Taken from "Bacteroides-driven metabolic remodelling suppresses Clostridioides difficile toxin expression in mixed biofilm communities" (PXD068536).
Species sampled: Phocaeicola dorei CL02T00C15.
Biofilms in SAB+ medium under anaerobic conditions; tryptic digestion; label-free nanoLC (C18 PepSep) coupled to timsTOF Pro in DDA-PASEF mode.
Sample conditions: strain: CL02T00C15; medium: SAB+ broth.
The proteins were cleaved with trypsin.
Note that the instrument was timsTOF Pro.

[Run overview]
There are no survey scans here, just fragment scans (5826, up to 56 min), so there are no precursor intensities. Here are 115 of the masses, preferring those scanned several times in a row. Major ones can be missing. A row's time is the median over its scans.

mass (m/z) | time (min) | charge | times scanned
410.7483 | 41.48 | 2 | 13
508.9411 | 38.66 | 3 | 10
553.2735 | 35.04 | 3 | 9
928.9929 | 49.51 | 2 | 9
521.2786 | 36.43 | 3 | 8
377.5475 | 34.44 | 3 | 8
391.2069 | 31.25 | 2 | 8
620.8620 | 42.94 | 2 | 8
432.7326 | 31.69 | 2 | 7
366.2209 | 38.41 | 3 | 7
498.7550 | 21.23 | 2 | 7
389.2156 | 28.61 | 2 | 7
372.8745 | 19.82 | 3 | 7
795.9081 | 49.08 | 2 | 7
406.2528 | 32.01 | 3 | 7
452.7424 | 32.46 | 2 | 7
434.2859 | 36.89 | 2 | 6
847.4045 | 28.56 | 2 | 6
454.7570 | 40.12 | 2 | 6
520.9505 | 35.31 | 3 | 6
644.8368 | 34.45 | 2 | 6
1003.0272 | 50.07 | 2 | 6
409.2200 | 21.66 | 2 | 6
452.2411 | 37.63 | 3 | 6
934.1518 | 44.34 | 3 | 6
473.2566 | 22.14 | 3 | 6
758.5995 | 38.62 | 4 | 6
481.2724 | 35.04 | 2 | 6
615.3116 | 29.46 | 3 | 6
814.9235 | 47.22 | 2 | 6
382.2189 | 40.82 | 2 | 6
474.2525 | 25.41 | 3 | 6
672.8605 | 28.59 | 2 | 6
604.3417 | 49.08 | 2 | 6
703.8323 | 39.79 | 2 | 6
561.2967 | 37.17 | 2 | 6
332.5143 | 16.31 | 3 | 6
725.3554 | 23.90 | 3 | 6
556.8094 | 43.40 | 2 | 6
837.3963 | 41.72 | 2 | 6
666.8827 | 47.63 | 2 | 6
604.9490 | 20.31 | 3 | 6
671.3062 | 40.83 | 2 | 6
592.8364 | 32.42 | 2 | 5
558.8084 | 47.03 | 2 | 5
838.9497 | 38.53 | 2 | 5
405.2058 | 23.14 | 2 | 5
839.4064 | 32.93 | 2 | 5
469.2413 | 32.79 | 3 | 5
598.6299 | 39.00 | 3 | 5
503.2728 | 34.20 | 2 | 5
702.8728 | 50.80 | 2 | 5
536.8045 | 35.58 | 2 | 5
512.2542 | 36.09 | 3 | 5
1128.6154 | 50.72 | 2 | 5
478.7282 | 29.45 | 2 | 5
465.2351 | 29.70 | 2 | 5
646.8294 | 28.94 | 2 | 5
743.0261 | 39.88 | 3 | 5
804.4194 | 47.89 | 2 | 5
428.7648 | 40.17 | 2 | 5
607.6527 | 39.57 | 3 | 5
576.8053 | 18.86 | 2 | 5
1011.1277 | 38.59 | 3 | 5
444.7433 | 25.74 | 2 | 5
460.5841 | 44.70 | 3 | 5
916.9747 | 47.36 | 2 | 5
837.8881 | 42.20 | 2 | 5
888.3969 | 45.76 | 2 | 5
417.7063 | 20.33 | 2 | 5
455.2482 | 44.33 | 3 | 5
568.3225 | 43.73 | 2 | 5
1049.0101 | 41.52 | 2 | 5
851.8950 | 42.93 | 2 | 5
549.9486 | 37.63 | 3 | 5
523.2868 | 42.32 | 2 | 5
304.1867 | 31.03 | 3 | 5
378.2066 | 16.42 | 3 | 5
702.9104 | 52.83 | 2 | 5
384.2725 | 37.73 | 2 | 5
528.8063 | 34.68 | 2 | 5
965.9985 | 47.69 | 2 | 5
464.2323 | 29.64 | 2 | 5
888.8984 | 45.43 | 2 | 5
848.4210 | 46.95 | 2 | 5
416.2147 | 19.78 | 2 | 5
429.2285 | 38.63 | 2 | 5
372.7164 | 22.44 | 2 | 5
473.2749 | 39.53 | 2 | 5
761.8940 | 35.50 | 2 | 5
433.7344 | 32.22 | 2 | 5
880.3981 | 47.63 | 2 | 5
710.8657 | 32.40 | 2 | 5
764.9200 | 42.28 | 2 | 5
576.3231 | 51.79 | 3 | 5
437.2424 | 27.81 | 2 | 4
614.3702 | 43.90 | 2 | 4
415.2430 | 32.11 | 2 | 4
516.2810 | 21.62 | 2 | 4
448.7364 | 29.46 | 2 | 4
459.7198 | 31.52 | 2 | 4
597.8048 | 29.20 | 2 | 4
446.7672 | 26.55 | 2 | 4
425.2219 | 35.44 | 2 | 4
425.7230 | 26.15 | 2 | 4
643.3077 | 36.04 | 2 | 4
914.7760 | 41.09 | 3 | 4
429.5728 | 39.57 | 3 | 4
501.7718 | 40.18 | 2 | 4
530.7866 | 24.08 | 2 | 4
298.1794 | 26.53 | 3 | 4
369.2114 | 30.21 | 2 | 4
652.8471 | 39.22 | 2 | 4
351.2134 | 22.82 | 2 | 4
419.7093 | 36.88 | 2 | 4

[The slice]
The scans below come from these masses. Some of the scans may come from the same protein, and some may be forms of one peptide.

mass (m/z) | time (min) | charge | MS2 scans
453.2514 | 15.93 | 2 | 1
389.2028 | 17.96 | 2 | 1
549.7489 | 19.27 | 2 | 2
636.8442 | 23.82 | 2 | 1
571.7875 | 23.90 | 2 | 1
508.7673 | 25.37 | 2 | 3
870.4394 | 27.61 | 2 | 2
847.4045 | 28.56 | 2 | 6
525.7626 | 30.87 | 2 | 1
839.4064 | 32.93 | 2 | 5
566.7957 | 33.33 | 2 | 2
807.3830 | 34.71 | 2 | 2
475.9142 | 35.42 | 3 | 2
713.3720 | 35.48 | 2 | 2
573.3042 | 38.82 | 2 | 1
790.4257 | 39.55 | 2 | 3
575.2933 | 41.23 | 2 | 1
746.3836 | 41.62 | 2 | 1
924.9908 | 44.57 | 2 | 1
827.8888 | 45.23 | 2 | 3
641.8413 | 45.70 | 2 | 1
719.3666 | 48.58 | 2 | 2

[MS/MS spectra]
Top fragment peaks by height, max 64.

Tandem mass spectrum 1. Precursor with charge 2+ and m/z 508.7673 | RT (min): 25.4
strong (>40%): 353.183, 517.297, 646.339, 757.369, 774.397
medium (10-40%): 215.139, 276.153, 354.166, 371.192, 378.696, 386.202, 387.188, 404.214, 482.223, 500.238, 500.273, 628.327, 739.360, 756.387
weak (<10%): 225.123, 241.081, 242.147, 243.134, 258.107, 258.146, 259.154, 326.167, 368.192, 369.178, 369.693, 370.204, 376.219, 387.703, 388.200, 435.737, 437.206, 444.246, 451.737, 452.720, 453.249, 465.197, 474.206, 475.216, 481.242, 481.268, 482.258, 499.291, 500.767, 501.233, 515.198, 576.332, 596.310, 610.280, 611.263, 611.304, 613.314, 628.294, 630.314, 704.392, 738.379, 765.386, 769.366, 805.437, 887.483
ID: ELQELQEK (almost certain, 99%)
Assignments: 276.153: y2, 404.214: y3, 517.297: y4, 259.154: y4++, 646.339: y5, 774.397: y6, 387.703: y6++, 887.483: y7, 444.246: y7++, 243.134: b2, 371.192: b3, 500.238: b4, 613.314: b5, 258.146: y2-H2O, 386.202: y3-H2O, 387.188: y3-NH3, 499.291: y4-H2O, 500.273: y4-NH3, 628.327: y5-H2O, 756.387: y6-H2O, 757.369: y6-NH3, 378.696: y6-H2O++, 435.737: y7-NH3++, 225.123: b2-H2O, 353.183: b3-H2O, 354.166: b3-NH3, 482.223: b4-H2O, 215.139: a2, 258.107: internal QE

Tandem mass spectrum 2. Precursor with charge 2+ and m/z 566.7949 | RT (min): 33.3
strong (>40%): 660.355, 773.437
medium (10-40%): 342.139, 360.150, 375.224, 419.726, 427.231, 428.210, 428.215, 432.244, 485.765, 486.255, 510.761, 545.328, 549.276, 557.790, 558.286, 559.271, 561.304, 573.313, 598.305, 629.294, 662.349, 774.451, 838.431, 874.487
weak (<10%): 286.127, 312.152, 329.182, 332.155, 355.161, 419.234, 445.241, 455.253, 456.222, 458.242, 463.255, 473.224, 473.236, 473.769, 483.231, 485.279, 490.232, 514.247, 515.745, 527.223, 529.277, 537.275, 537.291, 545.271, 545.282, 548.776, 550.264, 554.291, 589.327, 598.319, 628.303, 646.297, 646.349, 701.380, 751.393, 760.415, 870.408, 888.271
ID: GSNTIDLGEVK (almost certain, 99%)
Assignments: 375.224: y3, 432.244: y4, 545.328: y5, 660.355: y6, 773.437: y7, 874.487: y8, 360.150: b4, 473.236: b5, 485.765: y9-H2O++, 486.255: y9-NH3++, 529.277: y10-H2O++, 342.139: b4-H2O, 332.155: a4, 445.241: a5, 557.790: precursor-H2O++, 558.286: precursor-NH3++, 329.182: internal NTI

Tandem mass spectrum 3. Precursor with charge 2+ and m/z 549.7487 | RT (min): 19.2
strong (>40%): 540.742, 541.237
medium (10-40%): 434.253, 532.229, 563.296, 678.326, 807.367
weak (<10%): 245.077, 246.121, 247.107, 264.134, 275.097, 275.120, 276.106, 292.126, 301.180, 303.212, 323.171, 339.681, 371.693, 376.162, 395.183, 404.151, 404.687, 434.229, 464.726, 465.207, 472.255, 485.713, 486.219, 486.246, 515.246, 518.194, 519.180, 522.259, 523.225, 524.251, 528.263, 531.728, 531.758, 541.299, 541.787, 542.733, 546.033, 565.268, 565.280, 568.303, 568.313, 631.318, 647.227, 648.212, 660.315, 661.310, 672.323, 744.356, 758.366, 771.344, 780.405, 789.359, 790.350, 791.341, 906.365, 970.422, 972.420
ID: QYEDEMKR (almost certain, 99%)
Assignments: 303.212: y2, 434.253: y3, 563.296: y4, 678.326: y5, 807.367: y6, 970.422: y7, 485.713: y7++, 292.126: b2, 660.315: y5-H2O, 661.310: y5-NH3, 789.359: y6-H2O, 790.350: y6-NH3, 395.183: y6-H2O++, 275.097: b2-NH3, 404.151: b3-NH3, 518.194: b4-H2O, 519.180: b4-NH3, 647.227: b5-H2O, 648.212: b5-NH3, 906.365: b7-H2O, 264.134: a2, 540.742: precursor-H2O++, 541.237: precursor-NH3++, 245.077: internal ED

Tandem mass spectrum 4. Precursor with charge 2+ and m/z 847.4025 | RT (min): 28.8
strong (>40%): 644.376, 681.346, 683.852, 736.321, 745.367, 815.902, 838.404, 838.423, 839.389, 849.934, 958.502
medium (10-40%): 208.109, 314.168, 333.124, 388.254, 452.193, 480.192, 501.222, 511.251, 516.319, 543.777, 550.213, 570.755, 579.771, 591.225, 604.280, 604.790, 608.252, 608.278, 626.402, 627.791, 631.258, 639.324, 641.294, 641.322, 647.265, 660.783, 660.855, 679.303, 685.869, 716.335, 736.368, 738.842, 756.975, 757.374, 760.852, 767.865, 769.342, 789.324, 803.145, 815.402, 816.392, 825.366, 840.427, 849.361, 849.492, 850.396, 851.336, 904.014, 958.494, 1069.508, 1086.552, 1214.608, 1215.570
ID: GM(ox)QFQQDAQQQLQK (almost certain, 99%)
Assignments: 388.254: y3, 516.319: y4, 644.376: y5, 958.494: y8, 1086.552: y9, 543.777: y9++, 1214.608: y10, 681.346: y11++, 745.367: y12++, 333.124: b3, 480.192: b4, 608.252: b5, 736.321: b6, 851.336: b7, 1069.508: y9-NH3, 736.368: y12-H2O++, 591.225: b5-NH3, 815.402: precursor-CH4SO++, 838.404: precursor-H2O++, 815.902: precursor-CH4SO++ isotope

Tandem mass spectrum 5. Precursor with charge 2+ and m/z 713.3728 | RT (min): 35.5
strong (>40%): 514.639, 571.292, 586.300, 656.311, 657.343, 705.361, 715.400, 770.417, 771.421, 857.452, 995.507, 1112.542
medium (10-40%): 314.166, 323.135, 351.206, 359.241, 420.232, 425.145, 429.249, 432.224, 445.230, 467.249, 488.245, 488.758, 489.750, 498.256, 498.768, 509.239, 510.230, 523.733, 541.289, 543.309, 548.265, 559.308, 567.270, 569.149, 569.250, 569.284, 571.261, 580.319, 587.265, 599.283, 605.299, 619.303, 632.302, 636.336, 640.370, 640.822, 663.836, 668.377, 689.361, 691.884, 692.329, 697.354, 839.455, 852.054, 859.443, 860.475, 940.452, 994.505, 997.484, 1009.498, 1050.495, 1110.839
ID: VGGAFHSPLMNPAK (highly likely, 90%)
Assignments: 429.249: y4, 770.417: y7, 857.452: y8, 994.505: y9, 571.292: y10++, 663.836: y13++, 432.224: b5, 569.284: b6, 656.311: b7, 997.484: b10, 839.455: y8-H2O, 420.232: y8-H2O++, 488.758: y9-H2O++, 541.289: a6, 995.507: y9 isotope

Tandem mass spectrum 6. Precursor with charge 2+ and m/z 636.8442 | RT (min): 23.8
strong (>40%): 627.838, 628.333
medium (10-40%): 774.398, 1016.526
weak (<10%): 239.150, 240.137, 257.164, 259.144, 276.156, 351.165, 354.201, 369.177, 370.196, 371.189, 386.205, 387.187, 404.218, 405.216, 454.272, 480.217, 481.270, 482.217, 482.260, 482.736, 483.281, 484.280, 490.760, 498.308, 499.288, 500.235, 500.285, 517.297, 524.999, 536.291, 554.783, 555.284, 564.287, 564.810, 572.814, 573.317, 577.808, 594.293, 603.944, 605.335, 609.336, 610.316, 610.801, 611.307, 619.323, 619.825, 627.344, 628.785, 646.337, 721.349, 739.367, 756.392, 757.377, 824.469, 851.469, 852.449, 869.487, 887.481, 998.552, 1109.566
Against scan 1, this peptide measures about 256.15 Da heavier. The peaks in common include that scan's y2, y3, y4, y5, y6 and y7. Moved by the same mass: scan 1's b2 to 499.288 (b4 here), b3 to 627.344 (b5 here), b4 to 756.392 (b6 here), b5 to 869.487 (b7 here).
ID: QKELQELQEK (almost certain, 99%)
Assignments: 276.156: y2, 404.218: y3, 517.297: y4, 646.337: y5, 774.398: y6, 887.481: y7, 1016.526: y8, 572.814: y9++, 257.164: b2, 386.205: b3, 499.288: b4, 627.344: b5, 756.392: b6, 869.487: b7, 387.187: y3-NH3, 757.377: y6-NH3, 239.150: b2-H2O, 240.137: b2-NH3, 369.177: b3-NH3, 481.270: b4-H2O, 482.260: b4-NH3, 609.336: b5-H2O, 610.316: b5-NH3, 739.367: b6-NH3, 851.469: b7-H2O, 852.449: b7-NH3, 490.760: b8-NH3++, 1109.566: b9-NH3, 554.783: b9-H2O++, 555.284: b9-NH3++, 627.838: precursor-H2O++, 628.333: precursor-NH3++, 484.280: internal LQEL, 500.235: internal ELQE, 573.317: y9++ isotope

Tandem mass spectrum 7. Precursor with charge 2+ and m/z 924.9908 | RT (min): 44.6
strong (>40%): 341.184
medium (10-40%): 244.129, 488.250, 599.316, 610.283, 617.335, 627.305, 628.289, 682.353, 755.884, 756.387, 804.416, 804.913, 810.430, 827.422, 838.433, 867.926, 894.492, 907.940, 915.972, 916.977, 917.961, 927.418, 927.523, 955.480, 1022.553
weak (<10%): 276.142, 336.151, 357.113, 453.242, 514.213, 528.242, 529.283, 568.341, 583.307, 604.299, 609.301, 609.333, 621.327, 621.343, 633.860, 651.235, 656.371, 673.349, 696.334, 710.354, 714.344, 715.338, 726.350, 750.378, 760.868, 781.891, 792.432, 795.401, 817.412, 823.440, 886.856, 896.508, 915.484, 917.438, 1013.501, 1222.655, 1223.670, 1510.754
ID: GQDLGGVSIQPTLSVSYK (highly likely, 90%)
Assignments: 583.307: y5, 894.492: y8, 1022.553: y9, 1222.655: y11, 528.242: b6, 627.305: b7, 714.344: b8, 827.422: b9, 955.480: b10, 823.440: y16-H2O++, 609.301: b7-H2O, 610.283: b7-NH3, 696.334: b8-H2O, 599.316: a7, 915.972: precursor-H2O++, 244.129: internal GVS

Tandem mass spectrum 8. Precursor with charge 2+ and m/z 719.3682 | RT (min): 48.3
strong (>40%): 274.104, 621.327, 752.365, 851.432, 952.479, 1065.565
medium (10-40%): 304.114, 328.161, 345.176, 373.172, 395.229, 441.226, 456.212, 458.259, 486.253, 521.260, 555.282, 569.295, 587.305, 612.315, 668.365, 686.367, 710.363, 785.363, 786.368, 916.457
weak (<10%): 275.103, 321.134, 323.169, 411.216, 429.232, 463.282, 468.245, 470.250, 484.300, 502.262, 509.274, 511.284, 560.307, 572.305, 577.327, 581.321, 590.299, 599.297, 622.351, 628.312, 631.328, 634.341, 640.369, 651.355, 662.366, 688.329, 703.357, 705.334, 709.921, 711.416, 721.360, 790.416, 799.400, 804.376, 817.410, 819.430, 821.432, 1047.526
ID: SADVLTVMPEFTK (almost certain, 99%)
Assignments: 395.229: y3, 621.327: y5, 752.365: y6, 851.432: y7, 952.479: y8, 1065.565: y9, 274.104: b3, 373.172: b4, 486.253: b5, 587.305: b6, 686.367: b7, 817.410: b8, 631.328: y11-H2O++, 468.245: b5-H2O, 569.295: b6-H2O, 668.365: b7-H2O, 799.400: b8-H2O, 345.176: a4, 458.259: a5, 710.363: precursor-H2O++, 429.232: internal DVLT

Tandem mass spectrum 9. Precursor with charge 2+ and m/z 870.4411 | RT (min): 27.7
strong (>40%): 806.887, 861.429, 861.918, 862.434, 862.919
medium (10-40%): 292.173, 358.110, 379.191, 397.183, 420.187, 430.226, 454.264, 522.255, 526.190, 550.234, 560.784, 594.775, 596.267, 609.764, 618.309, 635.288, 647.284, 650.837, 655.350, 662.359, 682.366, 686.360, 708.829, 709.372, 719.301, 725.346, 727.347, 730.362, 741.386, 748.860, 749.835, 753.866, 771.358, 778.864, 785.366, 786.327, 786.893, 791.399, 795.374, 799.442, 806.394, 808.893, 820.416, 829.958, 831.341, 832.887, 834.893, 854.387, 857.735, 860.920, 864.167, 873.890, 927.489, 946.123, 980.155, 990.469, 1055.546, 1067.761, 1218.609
ID: KYTEYQQEQANLPK (almost certain, 98%)
Assignments: 799.442: y7, 927.489: y8, 1055.546: y9, 1218.609: y10, 806.394: y13++, 522.255: b4, 635.288: b10++, 748.860: b12++, 454.264: y4-NH3, 795.374: b6-H2O, 861.429: precursor-H2O++, 861.918: precursor-NH3++, 420.187: internal YQQ

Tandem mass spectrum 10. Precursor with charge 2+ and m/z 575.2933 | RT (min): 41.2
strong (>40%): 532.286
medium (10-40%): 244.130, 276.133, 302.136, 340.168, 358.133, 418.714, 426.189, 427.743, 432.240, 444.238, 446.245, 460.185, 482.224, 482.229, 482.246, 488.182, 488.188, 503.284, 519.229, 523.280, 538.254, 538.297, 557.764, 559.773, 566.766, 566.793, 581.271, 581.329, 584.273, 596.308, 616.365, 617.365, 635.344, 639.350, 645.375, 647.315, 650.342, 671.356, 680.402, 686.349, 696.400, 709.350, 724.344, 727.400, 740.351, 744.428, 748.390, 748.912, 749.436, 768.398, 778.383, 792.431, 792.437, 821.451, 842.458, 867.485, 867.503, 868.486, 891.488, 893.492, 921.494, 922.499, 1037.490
ID: EEFQLAGLDK (almost certain, 99%)
Assignments: 432.240: y4, 503.284: y5, 616.365: y6, 744.428: y7, 891.488: y8, 446.245: y8++, 647.315: b5, 244.130: y2-H2O, 727.400: y7-NH3

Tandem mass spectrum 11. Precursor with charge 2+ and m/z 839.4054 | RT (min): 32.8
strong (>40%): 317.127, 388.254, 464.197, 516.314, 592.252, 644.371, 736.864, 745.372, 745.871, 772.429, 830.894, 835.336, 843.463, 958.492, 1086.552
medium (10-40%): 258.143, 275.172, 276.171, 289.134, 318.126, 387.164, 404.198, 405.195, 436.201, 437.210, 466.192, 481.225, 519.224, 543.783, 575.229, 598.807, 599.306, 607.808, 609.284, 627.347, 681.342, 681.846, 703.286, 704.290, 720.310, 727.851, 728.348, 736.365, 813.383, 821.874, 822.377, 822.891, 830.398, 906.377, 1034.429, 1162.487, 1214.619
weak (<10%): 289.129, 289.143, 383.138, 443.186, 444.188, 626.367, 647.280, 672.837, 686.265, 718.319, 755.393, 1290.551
Against scan 4, the neutral mass is about 15.99 Da lighter. Shared peaks include that scan's y4, y5, y8, y9, y9++, y10, y11++ and y12++. Moved by the same mass: that scan's b3 to 317.127, b4 to 464.197, b5 to 592.252, b6 to 720.310, b7 to 835.336.
ID: GMQFQQDAQQQLQK (almost certain, 99%)
Assignments: 275.172: y2, 388.254: y3, 516.314: y4, 644.371: y5, 772.429: y6, 843.463: y7, 958.492: y8, 1086.552: y9, 543.783: y9++, 1214.619: y10, 607.808: y10++, 681.342: y11++, 745.372: y12++, 317.127: b3, 464.197: b4, 592.252: b5, 720.310: b6, 835.336: b7, 906.377: b8, 1034.429: b9, 1162.487: b10, 1290.551: b11, 258.143: y2-NH3, 627.347: y5-NH3, 755.393: y6-NH3, 598.807: y10-H2O++, 672.837: y11-NH3++, 736.365: y12-H2O++, 736.864: y12-NH3++, 575.229: b5-NH3, 703.286: b6-NH3, 289.134: a3, 436.201: a4, 830.398: precursor-H2O++, 830.894: precursor-NH3++, 443.186: internal QQDA, 599.306: y10-H2O++ isotope, 681.846: y11++ isotope, 745.871: y12++ isotope

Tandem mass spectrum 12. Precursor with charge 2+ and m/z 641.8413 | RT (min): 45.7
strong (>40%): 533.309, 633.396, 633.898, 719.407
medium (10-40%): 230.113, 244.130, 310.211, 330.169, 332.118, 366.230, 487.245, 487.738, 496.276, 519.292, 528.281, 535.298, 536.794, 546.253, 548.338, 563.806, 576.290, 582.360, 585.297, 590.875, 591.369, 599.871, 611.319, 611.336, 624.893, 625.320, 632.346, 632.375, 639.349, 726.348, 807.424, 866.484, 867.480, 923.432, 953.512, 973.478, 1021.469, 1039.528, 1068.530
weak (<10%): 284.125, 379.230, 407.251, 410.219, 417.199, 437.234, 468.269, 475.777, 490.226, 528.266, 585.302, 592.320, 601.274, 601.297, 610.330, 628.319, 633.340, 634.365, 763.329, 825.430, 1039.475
ID: ITDSFSVPAFAK (almost certain, 99%)
Assignments: 533.309: y5, 632.375: y6, 719.407: y7, 866.484: y8, 953.512: y9, 1068.530: y10, 585.297: y11++, 330.169: b3, 417.199: b4, 576.290: y11-H2O++, 546.253: b5-H2O

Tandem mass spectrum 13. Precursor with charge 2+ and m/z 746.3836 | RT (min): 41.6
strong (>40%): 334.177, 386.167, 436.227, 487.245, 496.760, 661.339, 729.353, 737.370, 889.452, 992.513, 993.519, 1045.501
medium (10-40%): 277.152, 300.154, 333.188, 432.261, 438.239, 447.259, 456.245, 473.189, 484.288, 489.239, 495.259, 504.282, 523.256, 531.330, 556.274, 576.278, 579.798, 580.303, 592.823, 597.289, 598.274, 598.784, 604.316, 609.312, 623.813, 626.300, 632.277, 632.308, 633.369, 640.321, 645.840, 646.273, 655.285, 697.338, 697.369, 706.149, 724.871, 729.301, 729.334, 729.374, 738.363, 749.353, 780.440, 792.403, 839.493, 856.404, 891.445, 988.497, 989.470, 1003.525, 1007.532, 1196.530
ID: AVYIGPDNMVVTGR (almost certain, 99%)
Assignments: 333.188: y3, 432.261: y4, 531.330: y5, 891.445: y8, 988.497: y9, 1045.501: y10, 523.256: y10++, 579.798: y11++, 661.339: y12++, 334.177: b3, 447.259: b4, 504.282: b5, 737.370: precursor-H2O++, 580.303: y11++ isotope

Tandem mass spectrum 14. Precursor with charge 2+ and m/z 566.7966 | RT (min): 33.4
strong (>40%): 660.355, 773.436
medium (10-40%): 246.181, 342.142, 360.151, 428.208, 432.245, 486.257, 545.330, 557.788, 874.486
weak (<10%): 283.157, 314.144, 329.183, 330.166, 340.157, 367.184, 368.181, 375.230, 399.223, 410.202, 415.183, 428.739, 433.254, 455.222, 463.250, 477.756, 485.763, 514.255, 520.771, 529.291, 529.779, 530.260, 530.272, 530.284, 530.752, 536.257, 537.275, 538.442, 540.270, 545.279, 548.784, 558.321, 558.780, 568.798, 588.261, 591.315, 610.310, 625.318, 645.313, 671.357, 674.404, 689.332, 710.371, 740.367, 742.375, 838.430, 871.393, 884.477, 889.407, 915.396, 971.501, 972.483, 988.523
Same precursor as scan 2 and at about the same time. The peaks in common include that scan's b4, y4, y5, y6, y7 and y8.
ID: GSNTIDLGEVK (almost certain, 99%)
Assignments: 246.181: y2, 432.245: y4, 545.330: y5, 660.355: y6, 773.436: y7, 874.486: y8, 988.523: y9, 360.151: b4, 588.261: b6, 428.739: y8-H2O++, 971.501: y9-NH3, 485.763: y9-H2O++, 486.257: y9-NH3++, 342.142: b4-H2O, 455.222: b5-H2O, 557.788: precursor-H2O++, 329.183: internal NTI, 330.166: internal TID, 399.223: internal IDLG, 415.183: internal DLGE

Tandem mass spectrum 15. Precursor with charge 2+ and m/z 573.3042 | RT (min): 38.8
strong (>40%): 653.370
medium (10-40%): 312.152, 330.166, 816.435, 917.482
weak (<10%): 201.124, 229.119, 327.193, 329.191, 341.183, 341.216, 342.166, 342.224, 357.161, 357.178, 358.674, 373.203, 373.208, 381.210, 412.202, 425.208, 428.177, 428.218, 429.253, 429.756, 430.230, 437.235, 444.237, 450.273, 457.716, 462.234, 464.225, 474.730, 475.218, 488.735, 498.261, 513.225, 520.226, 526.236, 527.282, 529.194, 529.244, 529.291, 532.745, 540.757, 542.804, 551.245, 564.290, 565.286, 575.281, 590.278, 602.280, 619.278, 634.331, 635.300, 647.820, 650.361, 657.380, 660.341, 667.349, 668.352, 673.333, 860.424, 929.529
ID: DLTYPNIGPR (almost certain, 99%)
Assignments: 329.191: y3, 653.370: y6, 327.193: y6++, 816.435: y7, 917.482: y8, 229.119: b2, 330.166: b3, 590.278: b5, 312.152: b3-H2O, 475.218: b4-H2O, 201.124: a2, 564.290: precursor-H2O++

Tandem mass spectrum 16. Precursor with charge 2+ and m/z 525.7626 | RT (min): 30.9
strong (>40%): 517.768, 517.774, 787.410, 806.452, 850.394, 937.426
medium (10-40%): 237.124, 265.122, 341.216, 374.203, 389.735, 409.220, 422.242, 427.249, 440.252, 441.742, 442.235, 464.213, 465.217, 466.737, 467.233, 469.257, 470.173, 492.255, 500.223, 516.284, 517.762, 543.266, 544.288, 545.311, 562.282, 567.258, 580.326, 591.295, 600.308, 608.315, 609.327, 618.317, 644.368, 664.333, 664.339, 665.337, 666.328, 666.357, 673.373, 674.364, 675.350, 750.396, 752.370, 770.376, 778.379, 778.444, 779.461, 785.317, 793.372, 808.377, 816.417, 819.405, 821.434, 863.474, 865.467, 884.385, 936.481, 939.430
ID: LSGESLMGEK (highly likely, 90%)
Assignments: 464.213: y4, 664.333: y6, 793.372: y7, 850.394: y8, 937.426: y9

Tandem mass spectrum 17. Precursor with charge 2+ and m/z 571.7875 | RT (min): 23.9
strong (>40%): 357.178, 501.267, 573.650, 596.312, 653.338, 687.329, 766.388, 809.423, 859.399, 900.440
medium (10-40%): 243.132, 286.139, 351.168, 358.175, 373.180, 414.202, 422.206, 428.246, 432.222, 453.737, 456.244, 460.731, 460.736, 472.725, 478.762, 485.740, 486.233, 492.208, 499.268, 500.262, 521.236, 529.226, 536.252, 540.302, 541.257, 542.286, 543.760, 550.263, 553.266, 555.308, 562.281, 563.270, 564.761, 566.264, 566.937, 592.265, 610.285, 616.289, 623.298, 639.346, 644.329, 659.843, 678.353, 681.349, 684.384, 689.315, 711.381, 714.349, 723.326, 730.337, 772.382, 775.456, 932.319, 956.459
ID: LENVADPEQK (almost certain, 99%)
Assignments: 501.267: y4, 616.289: y5, 687.329: y6, 900.440: y8, 243.132: b2, 357.178: b3, 456.244: b4, 428.246: a4, 563.270: precursor-NH3++, 286.139: internal VAD

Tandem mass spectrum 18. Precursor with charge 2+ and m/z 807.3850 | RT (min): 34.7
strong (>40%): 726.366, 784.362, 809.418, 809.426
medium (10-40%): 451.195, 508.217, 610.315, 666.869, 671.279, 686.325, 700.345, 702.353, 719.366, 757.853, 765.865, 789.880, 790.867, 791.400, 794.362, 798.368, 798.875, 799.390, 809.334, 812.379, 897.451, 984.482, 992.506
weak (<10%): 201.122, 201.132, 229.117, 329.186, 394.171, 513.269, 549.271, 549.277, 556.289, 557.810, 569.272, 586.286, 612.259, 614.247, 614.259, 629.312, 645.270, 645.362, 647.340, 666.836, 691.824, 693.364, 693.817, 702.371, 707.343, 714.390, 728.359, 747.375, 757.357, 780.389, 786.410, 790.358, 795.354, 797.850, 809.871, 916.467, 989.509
ID: unknown

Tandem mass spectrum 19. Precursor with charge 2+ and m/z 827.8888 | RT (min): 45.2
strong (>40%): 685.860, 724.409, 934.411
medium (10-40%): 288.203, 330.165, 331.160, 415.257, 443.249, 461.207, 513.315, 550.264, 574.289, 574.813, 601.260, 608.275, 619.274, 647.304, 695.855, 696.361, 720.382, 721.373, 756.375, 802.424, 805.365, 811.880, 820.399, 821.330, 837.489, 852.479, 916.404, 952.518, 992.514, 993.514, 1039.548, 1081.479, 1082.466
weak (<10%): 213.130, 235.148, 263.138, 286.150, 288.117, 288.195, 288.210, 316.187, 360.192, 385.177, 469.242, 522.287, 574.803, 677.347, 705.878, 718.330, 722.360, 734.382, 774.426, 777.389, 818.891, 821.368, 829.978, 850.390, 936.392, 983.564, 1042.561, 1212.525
ID: ITDIMFEGTDEDLR (almost certain, 99%)
Assignments: 288.203: y2, 647.304: y5, 805.365: y7, 934.411: y8, 1081.479: y9, 1212.525: y10, 330.165: b3, 443.249: b4, 574.289: b5, 916.404: y8-H2O, 415.257: a4, 288.117: internal EGT, 461.207: internal TDIM

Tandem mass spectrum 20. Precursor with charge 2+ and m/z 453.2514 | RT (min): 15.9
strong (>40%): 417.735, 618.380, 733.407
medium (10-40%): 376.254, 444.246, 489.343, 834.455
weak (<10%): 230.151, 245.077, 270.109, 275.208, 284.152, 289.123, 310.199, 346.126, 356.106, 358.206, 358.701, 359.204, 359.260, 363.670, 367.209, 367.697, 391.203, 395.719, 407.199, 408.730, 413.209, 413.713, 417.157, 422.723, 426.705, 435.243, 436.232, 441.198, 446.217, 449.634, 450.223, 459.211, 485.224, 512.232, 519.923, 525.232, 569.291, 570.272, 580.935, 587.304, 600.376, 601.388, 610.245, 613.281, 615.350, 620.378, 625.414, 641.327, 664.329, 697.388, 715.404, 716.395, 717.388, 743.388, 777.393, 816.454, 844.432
ID: ATDELTKK (almost certain, 99%)
Assignments: 275.208: y2, 376.254: y3, 489.343: y4, 618.380: y5, 733.407: y6, 367.209: y6++, 834.455: y7, 417.735: y7++, 417.157: b4, 600.376: y5-H2O, 715.404: y6-H2O, 716.395: y6-NH3, 358.206: y6-H2O++, 358.701: y6-NH3++, 816.454: y7-H2O, 408.730: y7-H2O++, 270.109: b3-H2O, 512.232: b5-H2O, 613.281: b6-H2O, 444.246: precursor-H2O++, 230.151: internal TK, 245.077: internal DE, 346.126: internal TDE, 459.211: internal TDEL

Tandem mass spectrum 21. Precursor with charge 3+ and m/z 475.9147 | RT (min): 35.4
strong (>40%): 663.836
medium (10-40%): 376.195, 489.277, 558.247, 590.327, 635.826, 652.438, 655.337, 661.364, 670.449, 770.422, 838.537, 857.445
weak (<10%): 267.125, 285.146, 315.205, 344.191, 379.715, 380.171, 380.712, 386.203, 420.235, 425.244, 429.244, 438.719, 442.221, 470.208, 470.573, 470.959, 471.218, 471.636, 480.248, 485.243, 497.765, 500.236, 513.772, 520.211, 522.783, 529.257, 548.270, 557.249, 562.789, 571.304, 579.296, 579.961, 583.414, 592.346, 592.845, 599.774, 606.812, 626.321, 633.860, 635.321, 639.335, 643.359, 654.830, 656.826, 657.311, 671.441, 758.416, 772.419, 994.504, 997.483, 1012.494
Same neutral mass as scan 5, at another charge and at about the same time. Recurring here: that scan's b10, y4, y7, y8, y9, y10++ and y13++.
ID: VGGAFHSPLMNPAK (almost certain, 99%)
Assignments: 315.205: y3, 429.244: y4, 770.422: y7, 857.445: y8, 994.504: y9, 497.765: y9++, 571.304: y10++, 606.812: y11++, 635.321: y12++, 663.836: y13++, 285.146: b6++, 997.483: b10, 562.789: y10-NH3++, 626.321: y12-H2O++, 654.830: y13-H2O++, 655.337: y13-H2O++ isotope

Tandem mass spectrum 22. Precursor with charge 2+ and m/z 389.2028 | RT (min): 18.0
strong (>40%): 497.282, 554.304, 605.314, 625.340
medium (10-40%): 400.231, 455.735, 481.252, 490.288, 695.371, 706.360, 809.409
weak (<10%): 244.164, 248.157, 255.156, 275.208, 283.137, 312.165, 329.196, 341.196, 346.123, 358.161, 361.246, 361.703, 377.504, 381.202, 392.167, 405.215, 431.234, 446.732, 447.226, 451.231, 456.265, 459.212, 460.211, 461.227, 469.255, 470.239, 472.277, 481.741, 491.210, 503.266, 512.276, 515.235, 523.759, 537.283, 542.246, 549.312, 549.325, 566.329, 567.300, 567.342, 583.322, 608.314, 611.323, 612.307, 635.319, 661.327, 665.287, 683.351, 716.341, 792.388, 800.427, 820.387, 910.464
Against scan 20, the neutral mass is about 128.10 Da lighter. Shifted by that mass: that scan's y3 to 248.157 (y2 here), y4 to 361.246 (y3 here), y5 to 490.288 (y4 here), y6 to 605.314 (y5 here), y7 to 706.360 (y6 here).
ID: ATDELTK (almost certain, 99%)
Assignments: 248.157: y2, 361.246: y3, 490.288: y4, 605.314: y5, 706.360: y6, 472.277: y4-H2O

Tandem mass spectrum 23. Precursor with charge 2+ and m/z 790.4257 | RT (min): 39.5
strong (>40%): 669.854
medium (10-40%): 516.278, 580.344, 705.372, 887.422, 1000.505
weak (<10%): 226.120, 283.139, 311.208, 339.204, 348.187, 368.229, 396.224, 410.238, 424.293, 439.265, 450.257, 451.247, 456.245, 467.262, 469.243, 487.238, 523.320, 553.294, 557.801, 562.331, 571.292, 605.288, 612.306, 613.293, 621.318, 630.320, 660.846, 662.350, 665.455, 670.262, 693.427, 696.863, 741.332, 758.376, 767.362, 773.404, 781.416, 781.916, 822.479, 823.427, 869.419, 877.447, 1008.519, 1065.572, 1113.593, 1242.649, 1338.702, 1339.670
ID: GIAPGAILEQNPAGGSK (almost certain, 99%)
Assignments: 348.187: y4, 516.278: y6, 630.320: y7, 758.376: y8, 887.422: y9, 1000.505: y10, 1113.593: y11, 1338.702: y14, 669.854: y14++, 705.372: y15++, 339.204: b4, 396.224: b5, 467.262: b6, 580.344: b7, 693.427: b8, 822.479: b9, 612.306: y7-H2O, 613.293: y7-NH3, 869.419: y9-H2O, 660.846: y14-H2O++, 696.863: y15-NH3++, 562.331: b7-H2O, 311.208: a4, 368.229: a5, 439.265: a6, 781.416: precursor-H2O++, 781.916: precursor-NH3++, 226.120: internal APG, 283.139: internal NPA

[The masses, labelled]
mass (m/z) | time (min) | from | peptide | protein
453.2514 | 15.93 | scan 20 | ATDELTKK | OmpH family outer membrane protein (A0A5C6K6X2)
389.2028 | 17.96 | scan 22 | ATDELTK | OmpH family outer membrane protein (A0A5C6K6X2)
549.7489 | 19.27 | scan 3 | QYEDEMKR | OmpH family outer membrane protein (A0A5C6K6X2)
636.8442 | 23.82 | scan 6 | QKELQELQEK | OmpH family outer membrane protein (A0A5C6K6X2)
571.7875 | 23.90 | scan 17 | LENVADPEQK | guaA2
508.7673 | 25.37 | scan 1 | ELQELQEK | OmpH family outer membrane protein (A0A5C6K6X2)
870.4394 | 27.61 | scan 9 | KYTEYQQEQANLPK | OmpH family outer membrane protein (A0A5C6K6X2)
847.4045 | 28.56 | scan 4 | GM(ox)QFQQDAQQQLQK | OmpH family outer membrane protein (A0A5C6K6X2)
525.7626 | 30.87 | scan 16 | LSGESLMGEK | pyrH
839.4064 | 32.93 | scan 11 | GMQFQQDAQQQLQK | OmpH family outer membrane protein (A0A5C6K6X2)
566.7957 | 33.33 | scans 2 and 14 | GSNTIDLGEVK | TonB-dependent receptor (A0A5C6LHY5)
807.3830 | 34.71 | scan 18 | unknown | -
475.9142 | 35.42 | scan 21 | VGGAFHSPLMNPAK | fabD
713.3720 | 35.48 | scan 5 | VGGAFHSPLMNPAK | fabD
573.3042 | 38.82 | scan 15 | DLTYPNIGPR | Saccharopine dehydrogenase family protein (A0A5C6K459)
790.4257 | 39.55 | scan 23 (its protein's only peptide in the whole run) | GIAPGAILEQNPAGGSK | PASTA domain-containing protein (A0A076IXV9) (rests on one peptide)
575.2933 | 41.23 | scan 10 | EEFQLAGLDK | guaA2
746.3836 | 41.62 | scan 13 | AVYIGPDNMVVTGR | Linear amide C-N hydrolase (A0A858XQA4)
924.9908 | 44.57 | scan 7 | GQDLGGVSIQPTLSVSYK | Uncharacterized protein (A0A5C6KN08)
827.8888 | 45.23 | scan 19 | ITDIMFEGTDEDLR | fabD
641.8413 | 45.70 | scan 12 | ITDSFSVPAFAK | Uncharacterized protein (A0A5C6KN08)
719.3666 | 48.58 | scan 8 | SADVLTVMPEFTK | OmpH family outer membrane protein (A0A5C6K6X2)

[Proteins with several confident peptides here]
- Scans 1, 3, 4, 6, 8, 9, 11, 20 and 22: 8 peptides of OmpH family outer membrane protein (FSA04_16420, A0A5C6K6X2). These scans cover residues 27-39, 50-78 and 85-108 of its 167 residues.
- Scans 5, 19 and 21: 2 peptides of Malonyl CoA-acyl carrier protein transacylase (fabD, A0A5C6KSH2). These scans cover residues 42-55 and 193-206 of its 295 residues.
- Scans 7 and 12: 2 peptides of Uncharacterized protein (FSA04_01530, A0A5C6KN08). These scans cover residues 44-61 and 212-223 of its 241 residues.
- Scans 10 and 17: 2 peptides of GMP synthase (glutamine-hydrolyzing) (guaA2, A0AA37NP72). These scans cover residues 211-220 and 343-352 of its 435 residues.